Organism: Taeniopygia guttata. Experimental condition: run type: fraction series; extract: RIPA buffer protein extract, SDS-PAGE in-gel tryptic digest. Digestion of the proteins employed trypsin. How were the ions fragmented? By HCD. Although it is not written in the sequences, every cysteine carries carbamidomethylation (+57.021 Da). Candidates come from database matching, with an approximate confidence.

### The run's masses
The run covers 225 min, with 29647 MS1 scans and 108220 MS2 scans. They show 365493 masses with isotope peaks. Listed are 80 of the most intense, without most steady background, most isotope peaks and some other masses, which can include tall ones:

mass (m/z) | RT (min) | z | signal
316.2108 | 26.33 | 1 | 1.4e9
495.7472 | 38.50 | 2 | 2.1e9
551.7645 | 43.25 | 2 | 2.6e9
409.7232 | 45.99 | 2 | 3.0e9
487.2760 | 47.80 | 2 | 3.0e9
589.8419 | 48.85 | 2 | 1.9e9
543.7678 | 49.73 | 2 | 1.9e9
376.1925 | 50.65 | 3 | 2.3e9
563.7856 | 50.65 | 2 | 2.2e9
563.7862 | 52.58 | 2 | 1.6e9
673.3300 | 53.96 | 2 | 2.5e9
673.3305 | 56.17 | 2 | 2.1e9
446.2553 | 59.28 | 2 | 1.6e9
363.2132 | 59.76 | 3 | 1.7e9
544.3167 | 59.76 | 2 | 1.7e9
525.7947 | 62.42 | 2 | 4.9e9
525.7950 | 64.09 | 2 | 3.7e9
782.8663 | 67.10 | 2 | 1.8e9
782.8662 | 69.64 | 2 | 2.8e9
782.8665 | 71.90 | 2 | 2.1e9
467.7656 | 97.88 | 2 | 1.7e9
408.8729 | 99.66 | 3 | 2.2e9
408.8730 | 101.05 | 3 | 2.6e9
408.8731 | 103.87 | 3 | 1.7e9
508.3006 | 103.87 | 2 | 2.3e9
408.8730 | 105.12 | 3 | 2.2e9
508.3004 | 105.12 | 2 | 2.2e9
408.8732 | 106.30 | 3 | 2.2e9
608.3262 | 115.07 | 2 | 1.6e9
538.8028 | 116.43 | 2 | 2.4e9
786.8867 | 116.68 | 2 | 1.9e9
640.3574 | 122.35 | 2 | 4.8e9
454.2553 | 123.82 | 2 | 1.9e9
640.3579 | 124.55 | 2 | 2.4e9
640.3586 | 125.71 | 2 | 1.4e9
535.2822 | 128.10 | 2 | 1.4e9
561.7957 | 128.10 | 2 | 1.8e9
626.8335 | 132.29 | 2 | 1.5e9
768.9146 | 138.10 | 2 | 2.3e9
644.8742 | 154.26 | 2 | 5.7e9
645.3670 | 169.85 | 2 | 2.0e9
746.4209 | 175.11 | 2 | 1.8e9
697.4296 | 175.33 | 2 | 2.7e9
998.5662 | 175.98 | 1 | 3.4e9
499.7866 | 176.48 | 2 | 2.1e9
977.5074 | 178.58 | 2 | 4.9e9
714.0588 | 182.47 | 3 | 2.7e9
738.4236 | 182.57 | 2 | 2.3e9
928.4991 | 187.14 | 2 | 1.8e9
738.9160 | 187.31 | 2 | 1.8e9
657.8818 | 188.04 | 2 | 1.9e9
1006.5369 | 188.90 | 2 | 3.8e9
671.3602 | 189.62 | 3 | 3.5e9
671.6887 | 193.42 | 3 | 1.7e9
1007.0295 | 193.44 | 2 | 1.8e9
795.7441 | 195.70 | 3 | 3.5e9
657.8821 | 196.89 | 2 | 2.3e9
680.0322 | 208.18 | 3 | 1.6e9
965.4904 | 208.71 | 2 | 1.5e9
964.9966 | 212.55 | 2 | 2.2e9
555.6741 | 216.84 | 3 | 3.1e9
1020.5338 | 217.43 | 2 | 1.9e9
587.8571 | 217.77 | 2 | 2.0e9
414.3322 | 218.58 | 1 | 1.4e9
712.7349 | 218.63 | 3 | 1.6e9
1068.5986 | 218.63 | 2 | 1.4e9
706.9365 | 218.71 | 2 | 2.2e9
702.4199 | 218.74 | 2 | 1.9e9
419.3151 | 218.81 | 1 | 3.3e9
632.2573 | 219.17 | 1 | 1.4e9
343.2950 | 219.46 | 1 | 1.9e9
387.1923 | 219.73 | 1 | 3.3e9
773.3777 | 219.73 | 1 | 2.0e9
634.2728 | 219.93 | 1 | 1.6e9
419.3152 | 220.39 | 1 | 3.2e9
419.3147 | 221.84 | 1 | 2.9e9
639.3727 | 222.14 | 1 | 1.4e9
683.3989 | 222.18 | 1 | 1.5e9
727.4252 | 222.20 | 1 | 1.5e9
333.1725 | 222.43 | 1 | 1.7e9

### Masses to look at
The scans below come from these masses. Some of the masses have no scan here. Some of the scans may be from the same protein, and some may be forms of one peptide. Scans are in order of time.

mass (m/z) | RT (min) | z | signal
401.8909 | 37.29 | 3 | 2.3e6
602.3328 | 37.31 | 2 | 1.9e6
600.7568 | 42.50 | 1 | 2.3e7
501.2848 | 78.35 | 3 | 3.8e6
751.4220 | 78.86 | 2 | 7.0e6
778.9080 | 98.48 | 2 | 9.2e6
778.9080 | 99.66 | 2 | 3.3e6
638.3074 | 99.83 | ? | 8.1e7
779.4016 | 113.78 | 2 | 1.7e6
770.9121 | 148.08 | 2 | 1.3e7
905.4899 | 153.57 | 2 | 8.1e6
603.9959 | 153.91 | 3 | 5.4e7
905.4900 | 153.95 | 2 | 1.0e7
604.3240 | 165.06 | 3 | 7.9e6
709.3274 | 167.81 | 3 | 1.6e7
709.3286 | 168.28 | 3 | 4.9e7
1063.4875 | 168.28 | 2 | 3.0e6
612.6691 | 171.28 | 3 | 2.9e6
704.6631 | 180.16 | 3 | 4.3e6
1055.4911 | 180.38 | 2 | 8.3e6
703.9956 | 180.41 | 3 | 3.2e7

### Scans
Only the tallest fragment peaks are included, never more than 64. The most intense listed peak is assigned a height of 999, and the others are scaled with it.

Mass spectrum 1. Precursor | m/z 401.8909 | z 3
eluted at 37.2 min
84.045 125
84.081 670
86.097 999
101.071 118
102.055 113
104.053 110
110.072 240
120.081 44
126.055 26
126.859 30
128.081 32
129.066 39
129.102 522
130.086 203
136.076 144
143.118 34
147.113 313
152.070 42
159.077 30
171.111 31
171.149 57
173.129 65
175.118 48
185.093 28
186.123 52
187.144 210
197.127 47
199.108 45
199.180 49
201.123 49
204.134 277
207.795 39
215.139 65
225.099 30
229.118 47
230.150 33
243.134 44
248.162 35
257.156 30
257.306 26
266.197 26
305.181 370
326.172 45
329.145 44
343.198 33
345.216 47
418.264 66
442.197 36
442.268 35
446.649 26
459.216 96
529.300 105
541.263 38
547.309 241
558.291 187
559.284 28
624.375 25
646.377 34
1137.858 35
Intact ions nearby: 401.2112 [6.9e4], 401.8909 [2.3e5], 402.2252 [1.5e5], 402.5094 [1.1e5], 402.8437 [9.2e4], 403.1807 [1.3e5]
ID: TKDNVVEITGK - confident
Protein: Heat shock protein beta-1 (HSPB1, H0Z2A1)
Ion assignments: 84.045 immonium E-18, 84.081 immonium K-17, 86.097 immonium L/I, 102.055 immonium E, 129.102 y1-18, 130.086 y1-17, 147.113 y1, 159.077 internal TG, 186.123 y2-18, 187.144 internal IT-28, 197.127 internal IT-18, 201.123 y4-17^2, 204.134 y2, 215.139 internal IT, 229.118 internal VE, 230.150 b2, 243.134 internal EI, 305.181 y3, 329.145 internal DNV, 418.264 y4, 442.197 b4-17, 459.216 b4, 529.300 y5-18, 541.263 b5-17, 547.309 y5, 558.291 b5, 646.377 y6

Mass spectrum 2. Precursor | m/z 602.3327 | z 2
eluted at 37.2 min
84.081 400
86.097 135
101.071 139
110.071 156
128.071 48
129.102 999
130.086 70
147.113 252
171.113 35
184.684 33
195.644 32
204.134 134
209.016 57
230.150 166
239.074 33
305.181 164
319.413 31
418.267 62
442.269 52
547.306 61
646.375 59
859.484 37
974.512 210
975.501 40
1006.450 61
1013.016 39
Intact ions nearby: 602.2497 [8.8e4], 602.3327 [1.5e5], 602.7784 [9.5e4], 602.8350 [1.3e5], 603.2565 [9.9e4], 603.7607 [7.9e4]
Same neutral mass as scan 1, in a different charge state and at about the same time. The peaks in common include scan 1's b2, y1, y2, y3, y4, y5 and y6.
ID: TKDNVVEITGK - confident
Protein: Heat shock protein beta-1 (HSPB1, H0Z2A1)
Ion assignments: 84.081 immonium K-17, 86.097 immonium L/I, 129.102 y1-18, 130.086 y1-17, 147.113 y1, 204.134 y2, 230.150 b2, 305.181 y3, 418.267 y4, 547.306 y5, 646.375 y6, 859.484 y8, 974.512 y9

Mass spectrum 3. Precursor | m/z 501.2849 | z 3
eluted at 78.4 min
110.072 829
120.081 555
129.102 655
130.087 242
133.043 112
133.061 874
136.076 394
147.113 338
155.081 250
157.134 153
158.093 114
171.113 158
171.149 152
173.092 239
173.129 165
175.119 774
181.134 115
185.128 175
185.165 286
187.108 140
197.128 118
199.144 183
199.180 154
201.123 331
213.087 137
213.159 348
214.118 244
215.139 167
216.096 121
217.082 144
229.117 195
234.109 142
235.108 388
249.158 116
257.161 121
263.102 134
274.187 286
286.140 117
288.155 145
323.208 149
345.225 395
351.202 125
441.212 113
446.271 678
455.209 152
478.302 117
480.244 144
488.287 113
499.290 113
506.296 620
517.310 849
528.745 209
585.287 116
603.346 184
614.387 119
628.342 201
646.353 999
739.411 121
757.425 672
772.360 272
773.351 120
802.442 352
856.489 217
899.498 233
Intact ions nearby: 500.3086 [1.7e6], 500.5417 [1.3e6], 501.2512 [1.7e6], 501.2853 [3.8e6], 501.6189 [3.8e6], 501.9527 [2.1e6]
ID: KYTLPPGVEATAVR - confident
Protein: Heat shock protein beta-1 (HSPB1, H0Z2A1)
Ion assignments: 136.076 immonium Y, 155.081 internal PG, 158.093 y1-17, 171.113 internal AV, 173.092 internal AT, 175.119 y1, 197.128 internal TL-18, 201.123 internal VE-28, 215.139 internal TL, 229.117 internal VE, 257.161 y2-17, 274.187 y2, 286.140 internal GVE, 345.225 y3, 351.202 internal PPGV, 446.271 y4, 478.302 a4, 480.244 internal PPGVE, 488.287 b4-18, 506.296 b4, 517.310 y5, 603.346 b5, 628.342 y6-18, 646.353 y6, 739.411 b7-18, 757.425 b7, 802.442 y8, 856.489 b8, 899.498 y9

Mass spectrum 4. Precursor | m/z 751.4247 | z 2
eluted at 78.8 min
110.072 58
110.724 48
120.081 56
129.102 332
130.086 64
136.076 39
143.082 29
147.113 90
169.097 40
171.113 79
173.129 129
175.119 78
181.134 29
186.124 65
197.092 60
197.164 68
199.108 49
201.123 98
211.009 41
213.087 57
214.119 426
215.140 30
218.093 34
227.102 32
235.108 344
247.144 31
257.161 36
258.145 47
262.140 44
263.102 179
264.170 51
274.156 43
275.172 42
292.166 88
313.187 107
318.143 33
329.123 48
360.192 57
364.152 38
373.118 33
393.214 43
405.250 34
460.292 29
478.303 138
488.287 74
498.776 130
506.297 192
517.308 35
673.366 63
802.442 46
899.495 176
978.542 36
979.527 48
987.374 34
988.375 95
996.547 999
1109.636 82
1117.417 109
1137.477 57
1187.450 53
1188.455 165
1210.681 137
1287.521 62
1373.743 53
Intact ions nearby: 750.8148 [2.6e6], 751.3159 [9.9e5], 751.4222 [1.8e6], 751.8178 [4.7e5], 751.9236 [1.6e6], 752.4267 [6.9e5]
Same neutral mass as scan 3, in a different charge state and at about the same time. Shared peaks include that scan's b4, y1, y5, y8 and y9.
ID: KYTLPPGVEATAVR - confident
Protein: Heat shock protein beta-1 (HSPB1, H0Z2A1)
Ion assignments: 136.076 immonium Y, 175.119 y1, 257.161 y2-17, 264.170 a2, 274.156 b2-18, 292.166 b2, 393.214 b3, 478.303 a4, 488.287 b4-18, 498.776 y10^2, 506.297 b4, 517.308 y5, 802.442 y8, 899.495 y9, 978.542 y10-18, 979.527 y10-17, 996.547 y10, 1109.636 y11, 1210.681 y12, 1373.743 y13

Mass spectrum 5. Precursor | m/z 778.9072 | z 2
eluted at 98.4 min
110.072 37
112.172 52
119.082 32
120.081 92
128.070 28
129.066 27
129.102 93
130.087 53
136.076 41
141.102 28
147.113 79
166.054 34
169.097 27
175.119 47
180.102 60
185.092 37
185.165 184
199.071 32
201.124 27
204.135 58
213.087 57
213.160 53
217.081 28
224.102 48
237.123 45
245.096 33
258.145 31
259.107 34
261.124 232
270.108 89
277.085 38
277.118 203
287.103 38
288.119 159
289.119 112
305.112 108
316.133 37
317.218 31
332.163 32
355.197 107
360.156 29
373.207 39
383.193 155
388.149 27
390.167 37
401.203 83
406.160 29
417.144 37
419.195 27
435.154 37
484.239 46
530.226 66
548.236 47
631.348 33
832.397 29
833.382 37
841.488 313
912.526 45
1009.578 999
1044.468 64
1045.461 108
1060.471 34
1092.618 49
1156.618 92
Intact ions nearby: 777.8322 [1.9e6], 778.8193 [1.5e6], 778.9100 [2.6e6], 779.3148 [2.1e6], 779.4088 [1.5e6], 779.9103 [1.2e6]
ID: ESALM[Oxidation]PAPLGQALSR - confident
Protein: Heat shock protein beta-1 (HSPB1, H0Z2A1)
Ion assignments: 141.102 internal PA-28, 169.097 internal PA, 175.119 y1, 199.071 b2-18, 201.124 internal LS, 217.081 b2, 245.096 internal M[Oxidation]P, 261.124 internal LM[Oxidation], 270.108 b3-18, 288.119 b3, 316.133 internal M[Oxidation]PA, 332.163 internal ALM[Oxidation], 373.207 a4, 383.193 b4-18, 401.203 b4, 419.195 internal SALM[Oxidation], 484.239 b5-64, 530.226 b5-18, 548.236 b5, 631.348 y6, 841.488 y8, 912.526 y9, 1009.578 y10, 1092.618 y11-64, 1156.618 y11

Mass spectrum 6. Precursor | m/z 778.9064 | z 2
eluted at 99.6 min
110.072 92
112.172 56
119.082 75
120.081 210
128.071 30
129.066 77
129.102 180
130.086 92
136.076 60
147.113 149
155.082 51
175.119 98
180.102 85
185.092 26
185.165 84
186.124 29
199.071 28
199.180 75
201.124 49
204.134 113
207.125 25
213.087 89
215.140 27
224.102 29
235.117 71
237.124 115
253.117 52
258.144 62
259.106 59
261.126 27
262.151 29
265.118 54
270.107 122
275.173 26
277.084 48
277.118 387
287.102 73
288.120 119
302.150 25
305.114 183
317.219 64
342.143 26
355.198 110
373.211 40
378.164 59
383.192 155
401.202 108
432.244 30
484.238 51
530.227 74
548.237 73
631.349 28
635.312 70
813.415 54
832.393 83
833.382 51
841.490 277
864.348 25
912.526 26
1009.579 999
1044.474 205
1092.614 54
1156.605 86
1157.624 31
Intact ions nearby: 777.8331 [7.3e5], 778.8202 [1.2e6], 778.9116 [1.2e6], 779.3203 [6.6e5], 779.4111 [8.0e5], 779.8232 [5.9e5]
Same precursor as scan 5. Recurring here: scan 5's b4, b5, y1, y6, y8, y9, y10 and y11.
ID: ESALM[Oxidation]PAPLGQALSR - confident
Protein: Heat shock protein beta-1 (HSPB1, H0Z2A1)
Ion assignments: 175.119 y1, 199.071 b2-18, 262.151 y2, 270.107 b3-18, 288.120 b3, 383.192 b4-18, 401.202 b4, 484.238 b5-64, 530.227 b5-18, 548.237 b5, 631.349 y6, 841.490 y8, 912.526 y9, 1009.579 y10, 1092.614 y11-64, 1156.605 y11

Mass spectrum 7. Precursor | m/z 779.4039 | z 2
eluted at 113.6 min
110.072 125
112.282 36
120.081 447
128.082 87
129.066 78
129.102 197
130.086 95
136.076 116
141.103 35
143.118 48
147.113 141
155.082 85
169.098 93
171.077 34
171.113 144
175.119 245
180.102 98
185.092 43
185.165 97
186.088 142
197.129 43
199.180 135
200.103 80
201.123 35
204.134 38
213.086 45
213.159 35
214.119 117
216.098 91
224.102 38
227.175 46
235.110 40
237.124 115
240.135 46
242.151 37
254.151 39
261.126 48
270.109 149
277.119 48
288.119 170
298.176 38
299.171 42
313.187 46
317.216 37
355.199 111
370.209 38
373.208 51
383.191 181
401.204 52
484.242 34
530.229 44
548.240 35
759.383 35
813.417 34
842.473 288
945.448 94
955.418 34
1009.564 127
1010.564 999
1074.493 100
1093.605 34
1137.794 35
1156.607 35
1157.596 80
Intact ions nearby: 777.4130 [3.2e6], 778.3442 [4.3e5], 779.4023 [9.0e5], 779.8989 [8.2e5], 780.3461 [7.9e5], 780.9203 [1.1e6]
Relative to scan 5, the neutral mass is about 0.99 Da heavier. Recurring here: scan 5's b3, b4, b5 and y1. Shifted by that mass: scan 5's y8 to 842.473, y10 to 1010.564, y11 to 1157.596.
ID: ESALM[Oxidation]PAPLGQ[Deamidated]ALSR - leaning
Protein: Heat shock protein beta-1 (HSPB1, H0Z2A1), if the peptide is right
Ion assignments: 175.119 y1, 270.109 b3-18, 288.119 b3, 373.208 a4, 383.191 b4-18, 401.204 b4, 484.242 b5-64, 530.229 b5-18, 548.240 b5, 842.473 y8, 1010.564 y10, 1093.605 y11-64, 1157.596 y11

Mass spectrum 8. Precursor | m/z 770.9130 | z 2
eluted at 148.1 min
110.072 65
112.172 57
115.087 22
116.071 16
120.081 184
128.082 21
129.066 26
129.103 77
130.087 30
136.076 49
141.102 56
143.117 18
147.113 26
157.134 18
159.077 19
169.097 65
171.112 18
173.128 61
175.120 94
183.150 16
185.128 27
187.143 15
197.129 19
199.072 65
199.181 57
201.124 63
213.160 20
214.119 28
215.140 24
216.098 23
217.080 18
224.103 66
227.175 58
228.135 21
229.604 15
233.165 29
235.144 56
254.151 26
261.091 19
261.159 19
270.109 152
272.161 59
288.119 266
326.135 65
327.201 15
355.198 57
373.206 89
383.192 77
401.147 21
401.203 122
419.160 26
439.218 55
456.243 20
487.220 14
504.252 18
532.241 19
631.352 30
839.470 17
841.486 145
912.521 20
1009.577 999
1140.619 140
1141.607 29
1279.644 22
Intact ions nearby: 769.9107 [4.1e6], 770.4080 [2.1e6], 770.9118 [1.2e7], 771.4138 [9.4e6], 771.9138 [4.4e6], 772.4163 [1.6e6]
Relative to scan 6, this peptide measures about 15.99 Da lighter. The peaks in common include scan 6's b3, b4, y1, y6, y8, y9 and y10. Moved by the same mass: scan 6's b5 to 532.241, y11 to 1140.619.
ID: ESALMPAPLGQALSR - confident
Protein: Heat shock protein beta-1 (HSPB1, H0Z2A1)
Ion assignments: 141.102 internal PA-28, 143.117 internal LG-28, 157.134 internal AL-28, 159.077 internal SA, 169.097 internal PA, 171.112 internal LG, 173.128 internal LS-28, 175.120 y1, 185.128 internal AL, 199.072 b2-18, 201.124 internal LS, 217.080 b2, 254.151 internal SAL-18, 270.109 b3-18, 272.161 internal SAL, 288.119 b3, 373.206 a4, 383.192 b4-18, 401.203 b4, 532.241 b5, 631.352 y6, 841.486 y8, 912.521 y9, 1009.577 y10, 1140.619 y11

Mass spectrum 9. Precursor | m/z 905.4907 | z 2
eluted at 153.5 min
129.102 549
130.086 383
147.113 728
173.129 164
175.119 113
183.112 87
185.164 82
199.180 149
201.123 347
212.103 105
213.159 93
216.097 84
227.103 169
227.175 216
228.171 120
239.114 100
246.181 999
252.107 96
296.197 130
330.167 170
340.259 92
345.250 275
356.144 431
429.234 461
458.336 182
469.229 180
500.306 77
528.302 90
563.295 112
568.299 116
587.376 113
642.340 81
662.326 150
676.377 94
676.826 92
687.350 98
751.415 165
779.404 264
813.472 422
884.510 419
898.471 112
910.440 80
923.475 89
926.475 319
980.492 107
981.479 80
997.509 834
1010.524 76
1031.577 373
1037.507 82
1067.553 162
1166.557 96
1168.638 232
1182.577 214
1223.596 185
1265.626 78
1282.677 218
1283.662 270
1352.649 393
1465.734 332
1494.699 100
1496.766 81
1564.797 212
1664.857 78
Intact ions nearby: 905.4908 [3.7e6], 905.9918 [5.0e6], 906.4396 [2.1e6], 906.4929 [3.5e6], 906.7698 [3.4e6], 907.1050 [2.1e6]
ID: VTLDVNHFAPEELVVK - confident
Protein: Heat shock protein beta-1 (HSPB1, H0Z2A1)
Ion assignments: 129.102 y1-18, 130.086 y1-17, 147.113 y1, 173.129 a2, 183.112 b2-18, 185.164 internal LV-28, 201.123 b2, 213.159 internal LV, 227.103 internal PE, 228.171 y2-18, 246.181 y2, 252.107 internal NH, 296.197 b3-18, 330.167 internal TLD, 345.250 y3, 356.144 internal PEE, 429.234 b4, 458.336 y4, 469.229 internal PEEL, 500.306 a5, 528.302 b5, 568.299 internal PEELV, 587.376 y5, 642.340 b6, 676.826 b12^2, 751.415 a7, 779.404 b7, 813.472 y7, 884.510 y8, 926.475 b8, 980.492 b9-17, 997.509 b9, 1031.577 y9, 1168.638 y10, 1223.596 b11, 1282.677 y11, 1352.649 b12, 1465.734 b13, 1496.766 y13, 1564.797 b14

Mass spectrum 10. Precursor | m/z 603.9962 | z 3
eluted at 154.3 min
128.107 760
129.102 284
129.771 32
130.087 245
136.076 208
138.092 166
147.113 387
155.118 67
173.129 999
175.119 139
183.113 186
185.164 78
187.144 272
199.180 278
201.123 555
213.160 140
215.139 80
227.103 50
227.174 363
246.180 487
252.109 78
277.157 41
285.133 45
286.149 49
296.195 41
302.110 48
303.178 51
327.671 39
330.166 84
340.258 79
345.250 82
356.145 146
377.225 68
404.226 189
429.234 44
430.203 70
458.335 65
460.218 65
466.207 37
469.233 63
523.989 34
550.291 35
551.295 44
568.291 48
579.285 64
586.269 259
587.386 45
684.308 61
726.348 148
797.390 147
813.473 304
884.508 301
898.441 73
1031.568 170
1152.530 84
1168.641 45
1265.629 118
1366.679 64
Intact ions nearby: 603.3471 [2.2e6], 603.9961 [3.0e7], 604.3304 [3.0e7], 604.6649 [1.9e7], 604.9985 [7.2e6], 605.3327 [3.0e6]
Same neutral mass as scan 9, in a different charge state. The peaks in common include that scan's y1, y2, y3, y4, y7, y8, y9 and y10.
ID: VTLDVNHFAPEELVVK - confident
Protein: Heat shock protein beta-1 (HSPB1, H0Z2A1)
Ion assignments: 129.102 y1-18, 130.087 y1-17, 147.113 y1, 173.129 y3^2, 183.113 b2-18, 185.164 internal LV-28, 187.144 internal TL-28, 201.123 b2, 213.160 internal LV, 215.139 internal TL, 227.103 internal PE, 246.180 y2, 252.109 internal NH, 285.133 internal HF, 296.195 b3-18, 330.166 internal TLD, 345.250 y3, 356.145 internal PEE, 429.234 b4, 458.335 y4, 466.207 internal DVNH, 469.233 internal PEEL, 813.473 y7, 884.508 y8, 1031.568 y9, 1168.641 y10

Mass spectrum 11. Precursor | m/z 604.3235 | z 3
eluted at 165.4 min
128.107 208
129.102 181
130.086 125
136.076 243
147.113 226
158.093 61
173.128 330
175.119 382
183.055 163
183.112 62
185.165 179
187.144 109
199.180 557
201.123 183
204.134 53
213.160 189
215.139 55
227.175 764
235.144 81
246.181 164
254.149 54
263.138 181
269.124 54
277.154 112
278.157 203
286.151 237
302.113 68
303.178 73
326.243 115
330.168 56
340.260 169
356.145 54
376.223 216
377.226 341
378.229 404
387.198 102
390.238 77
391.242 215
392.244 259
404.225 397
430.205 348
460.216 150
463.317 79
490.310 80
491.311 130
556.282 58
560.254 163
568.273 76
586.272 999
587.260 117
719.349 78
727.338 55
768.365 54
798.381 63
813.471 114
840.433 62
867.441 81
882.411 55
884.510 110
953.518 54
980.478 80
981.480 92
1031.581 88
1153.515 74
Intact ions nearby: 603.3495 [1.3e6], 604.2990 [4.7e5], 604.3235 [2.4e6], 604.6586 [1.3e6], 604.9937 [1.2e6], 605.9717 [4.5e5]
Relative to scan 9, the neutral mass is about 0.98 Da heavier. Recurring here: scan 9's b2, y1, y2, y7, y8 and y9.
ID: VTLDVN[Deamidated]HFAPEELVVK - leaning
Protein: Heat shock protein beta-1 (HSPB1, H0Z2A1), if the peptide is right
Ion assignments: 129.102 y1-18, 130.086 y1-17, 147.113 y1, 173.128 y3^2, 183.112 b2-18, 201.123 b2, 246.181 y2, 813.471 y7, 884.510 y8, 980.478 b9-18, 981.480 b9-18+i, 1031.581 y9

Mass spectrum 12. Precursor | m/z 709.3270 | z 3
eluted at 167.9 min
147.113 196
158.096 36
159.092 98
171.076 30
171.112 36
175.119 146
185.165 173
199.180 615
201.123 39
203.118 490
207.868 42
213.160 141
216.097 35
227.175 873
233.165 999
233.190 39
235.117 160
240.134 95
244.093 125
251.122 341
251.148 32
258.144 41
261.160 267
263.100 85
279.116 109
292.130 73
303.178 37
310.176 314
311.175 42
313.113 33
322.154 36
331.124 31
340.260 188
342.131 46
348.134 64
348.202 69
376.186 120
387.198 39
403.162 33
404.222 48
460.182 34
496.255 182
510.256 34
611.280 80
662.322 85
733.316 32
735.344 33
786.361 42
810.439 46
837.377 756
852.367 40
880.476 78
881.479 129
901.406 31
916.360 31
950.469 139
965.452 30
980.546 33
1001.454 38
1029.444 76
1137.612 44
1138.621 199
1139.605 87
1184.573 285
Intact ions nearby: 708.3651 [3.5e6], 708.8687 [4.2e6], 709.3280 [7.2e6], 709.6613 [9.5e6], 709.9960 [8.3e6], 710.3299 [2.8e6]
ID: LFDQSFGM[Oxidation]PHIPEDWYK - confident
Protein: Heat shock protein beta-1 (HSPB1, H0Z2A1)
Ion assignments: 147.113 y1, 159.092 immonium W, 233.165 a2, 261.160 b2, 292.130 internal SFG, 310.176 y2, 313.113 internal DQS-18, 331.124 internal DQS, 342.131 internal PED, 348.202 internal PHI, 376.186 b3, 496.255 y3, 611.280 y4, 837.377 y6, 950.469 y7, 1184.573 y9

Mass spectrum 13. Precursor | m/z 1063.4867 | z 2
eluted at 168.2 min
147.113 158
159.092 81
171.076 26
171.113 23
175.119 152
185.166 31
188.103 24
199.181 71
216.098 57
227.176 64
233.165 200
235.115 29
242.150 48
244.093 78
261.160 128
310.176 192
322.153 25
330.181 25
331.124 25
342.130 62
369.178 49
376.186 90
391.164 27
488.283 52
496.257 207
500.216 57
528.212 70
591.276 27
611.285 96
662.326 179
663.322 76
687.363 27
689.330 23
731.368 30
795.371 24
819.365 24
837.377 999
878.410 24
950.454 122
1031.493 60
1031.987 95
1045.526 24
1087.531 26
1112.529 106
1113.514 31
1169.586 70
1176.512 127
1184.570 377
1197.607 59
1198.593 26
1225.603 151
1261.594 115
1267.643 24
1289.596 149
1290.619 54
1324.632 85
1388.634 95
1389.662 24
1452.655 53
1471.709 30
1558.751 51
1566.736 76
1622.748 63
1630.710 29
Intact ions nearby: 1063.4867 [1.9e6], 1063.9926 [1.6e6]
Same neutral mass as scan 12, in a different charge state and at about the same time. Recurring here: scan 12's b3, y1, y2, y3, y4, y6, y7 and y9.
ID: LFDQSFGM[Oxidation]PHIPEDWYK - confident
Protein: Heat shock protein beta-1 (HSPB1, H0Z2A1)
Ion assignments: 147.113 y1, 159.092 immonium W, 188.103 internal QS-28, 216.098 internal QS, 233.165 a2, 244.093 internal DQ, 261.160 b2, 310.176 y2, 331.124 internal DQS, 342.130 internal PED, 376.186 b3, 391.164 internal FDQ, 496.257 y3, 528.212 internal PEDW, 591.276 b5, 611.285 y4, 689.330 internal PHIPED, 795.371 b7, 819.365 y6-18, 837.377 y6, 878.410 b8-64, 950.454 y7, 1031.493 parent-64^2, 1031.987 parent-64^2+i, 1087.531 y8, 1176.512 b10, 1184.570 y9, 1225.603 b11-64, 1289.596 b11, 1324.632 y11-64, 1388.634 y11, 1471.709 y12-64, 1622.748 y13, 1630.710 b14

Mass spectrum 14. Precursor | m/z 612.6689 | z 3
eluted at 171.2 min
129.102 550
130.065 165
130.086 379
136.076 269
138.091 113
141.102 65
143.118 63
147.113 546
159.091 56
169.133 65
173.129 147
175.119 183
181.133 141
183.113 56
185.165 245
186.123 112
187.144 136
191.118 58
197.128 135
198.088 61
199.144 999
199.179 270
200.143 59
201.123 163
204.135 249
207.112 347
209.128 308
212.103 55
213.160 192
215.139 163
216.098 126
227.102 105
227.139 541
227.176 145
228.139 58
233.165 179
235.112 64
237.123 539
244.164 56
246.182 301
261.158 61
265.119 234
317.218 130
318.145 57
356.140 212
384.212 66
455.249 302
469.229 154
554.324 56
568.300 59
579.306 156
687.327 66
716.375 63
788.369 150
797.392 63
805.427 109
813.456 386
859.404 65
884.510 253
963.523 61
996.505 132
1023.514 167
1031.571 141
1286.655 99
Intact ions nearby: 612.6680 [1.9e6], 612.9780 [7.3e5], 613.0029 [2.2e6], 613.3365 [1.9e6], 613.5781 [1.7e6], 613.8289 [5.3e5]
Compared with scan 9, this peptide measures about 26.02 Da heavier. The peaks in common include that scan's y1, y2, y7, y8 and y9. Moved by the same mass: that scan's b2 to 227.139, b4 to 455.249, b5 to 554.324, b7 to 805.427, b9 to 1023.514.
ID: [Delta:H(2)C(2)]-VTLDVNHFAPEELVVK - fairly confident
Protein: Heat shock protein beta-1 (HSPB1, H0Z2A1)
Ion assignments: 129.102 y1-18, 130.086 y1-17, 147.113 y1, 173.129 y3^2, 199.144 a2, 209.128 b2-18, 227.139 b2, 246.182 y2, 455.249 b4, 469.229 internal PEEL, 554.324 b5, 568.300 internal PEELV, 805.427 b7, 813.456 y7, 884.510 y8, 1023.514 b9, 1031.571 y9

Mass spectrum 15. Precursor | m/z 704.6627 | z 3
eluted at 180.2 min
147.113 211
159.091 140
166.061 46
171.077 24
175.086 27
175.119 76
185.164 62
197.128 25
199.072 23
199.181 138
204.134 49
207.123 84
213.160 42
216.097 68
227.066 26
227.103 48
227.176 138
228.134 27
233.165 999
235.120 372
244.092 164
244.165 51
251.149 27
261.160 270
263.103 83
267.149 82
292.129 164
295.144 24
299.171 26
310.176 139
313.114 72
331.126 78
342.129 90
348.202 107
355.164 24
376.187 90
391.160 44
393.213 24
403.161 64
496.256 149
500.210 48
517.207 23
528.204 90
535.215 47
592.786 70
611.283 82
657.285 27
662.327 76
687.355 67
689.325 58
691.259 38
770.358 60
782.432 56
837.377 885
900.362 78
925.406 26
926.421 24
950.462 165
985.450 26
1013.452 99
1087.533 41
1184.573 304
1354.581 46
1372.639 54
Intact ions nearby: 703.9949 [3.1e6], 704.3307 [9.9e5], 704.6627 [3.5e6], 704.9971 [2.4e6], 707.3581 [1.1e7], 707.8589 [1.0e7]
ID: LFDQSFGMPHIPEDWYK as its M+2 isotope - confident
Protein: Heat shock protein beta-1 (HSPB1, H0Z2A1)
Ion assignments: 147.113 y1, 159.091 immonium W, 207.123 internal PH-28, 216.097 internal QS, 227.103 internal PE, 233.165 a2, 235.120 internal PH, 244.092 internal DQ, 251.149 internal HI, 261.160 b2, 263.103 internal FD, 292.129 internal SFG, 310.176 y2, 313.114 internal DQS-18, 331.126 internal DQS, 342.129 internal PED, 348.202 internal PHI, 376.187 b3, 391.160 internal FDQ, 496.256 y3, 592.786 y9^2, 611.283 y4, 689.325 internal PHIPED, 837.377 y6, 925.406 y15^2, 950.462 y7, 1184.573 y9, 1372.639 y11

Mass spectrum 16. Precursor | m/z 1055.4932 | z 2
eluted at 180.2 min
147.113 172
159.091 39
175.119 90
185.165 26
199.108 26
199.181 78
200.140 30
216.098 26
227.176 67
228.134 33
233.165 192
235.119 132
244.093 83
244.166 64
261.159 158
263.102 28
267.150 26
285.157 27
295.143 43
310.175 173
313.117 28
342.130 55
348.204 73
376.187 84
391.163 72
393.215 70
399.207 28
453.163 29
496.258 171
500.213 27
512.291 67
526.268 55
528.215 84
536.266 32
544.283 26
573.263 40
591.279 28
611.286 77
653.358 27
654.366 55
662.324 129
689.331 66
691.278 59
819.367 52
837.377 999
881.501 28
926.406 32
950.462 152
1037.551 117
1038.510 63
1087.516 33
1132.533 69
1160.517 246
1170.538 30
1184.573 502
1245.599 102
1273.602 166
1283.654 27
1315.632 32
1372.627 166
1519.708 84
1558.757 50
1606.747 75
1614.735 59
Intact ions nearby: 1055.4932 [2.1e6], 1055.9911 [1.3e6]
Compared with scan 13, the neutral mass is about 15.99 Da lighter. Recurring here: that scan's y1, y2, y3, y4, y6, y7, y8 and y9. Shifted by that mass: that scan's b10 to 1160.517, b11 to 1273.602, b14 to 1614.735, y11 to 1372.627, y13 to 1606.747.
ID: LFDQSFGMPHIPEDWYK - confident
Protein: Heat shock protein beta-1 (HSPB1, H0Z2A1)
Ion assignments: 147.113 y1, 159.091 immonium W, 216.098 internal QS, 233.165 a2, 235.119 internal PH, 244.093 internal DQ, 261.159 b2, 263.102 internal FD, 310.175 y2, 342.130 internal PED, 348.204 internal PHI, 376.187 b3, 391.163 internal FDQ, 496.258 y3, 573.263 b5-18, 591.279 b5, 611.286 y4, 819.367 y6-18, 837.377 y6, 926.406 b8, 950.462 y7, 1087.516 y8, 1160.517 b10, 1184.573 y9, 1273.602 b11, 1315.632 y10, 1372.627 y11, 1519.708 y12, 1606.747 y13, 1614.735 b14

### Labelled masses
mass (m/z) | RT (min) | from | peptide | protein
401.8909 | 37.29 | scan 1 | TKDNVVEITGK | HSPB1
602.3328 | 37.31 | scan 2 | TKDNVVEITGK | HSPB1
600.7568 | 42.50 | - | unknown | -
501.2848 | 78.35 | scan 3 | KYTLPPGVEATAVR | HSPB1
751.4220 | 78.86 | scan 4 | KYTLPPGVEATAVR | HSPB1
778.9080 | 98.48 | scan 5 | ESALM[Oxidation]PAPLGQALSR | HSPB1
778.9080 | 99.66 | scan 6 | ESALM[Oxidation]PAPLGQALSR | HSPB1
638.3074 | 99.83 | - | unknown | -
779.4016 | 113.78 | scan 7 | ESALM[Oxidation]PAPLGQ[Deamidated]ALSR (uncertain) | HSPB1, if the peptide is right
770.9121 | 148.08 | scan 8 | ESALMPAPLGQALSR | HSPB1
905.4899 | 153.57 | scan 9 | VTLDVNHFAPEELVVK | HSPB1
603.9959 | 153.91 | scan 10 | VTLDVNHFAPEELVVK | HSPB1
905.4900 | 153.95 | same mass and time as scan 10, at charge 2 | VTLDVNHFAPEELVVK | HSPB1
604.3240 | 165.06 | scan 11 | VTLDVN[Deamidated]HFAPEELVVK (uncertain) | HSPB1, if the peptide is right
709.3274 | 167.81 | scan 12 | LFDQSFGM[Oxidation]PHIPEDWYK | HSPB1
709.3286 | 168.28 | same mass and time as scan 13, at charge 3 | LFDQSFGM[Oxidation]PHIPEDWYK | HSPB1
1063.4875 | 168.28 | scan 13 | LFDQSFGM[Oxidation]PHIPEDWYK | HSPB1
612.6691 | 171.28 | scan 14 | [Delta:H(2)C(2)]-VTLDVNHFAPEELVVK | HSPB1
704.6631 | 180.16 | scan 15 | LFDQSFGMPHIPEDWYK as its M+2 isotope | HSPB1
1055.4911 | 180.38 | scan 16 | LFDQSFGMPHIPEDWYK | HSPB1
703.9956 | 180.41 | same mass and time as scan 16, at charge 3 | LFDQSFGMPHIPEDWYK | HSPB1

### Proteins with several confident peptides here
- Scans 1, 2, 3, 4, 5, 6, 8, 9, 10, 12, 13, 14, 15 and 16: 5 peptides of Heat shock protein beta-1 (HSPB1, H0Z2A1). These scans cover residues 28-44, 61-75, 93-119 and 137-150 of its 191 residues. Scans 7 and 11 may belong here too.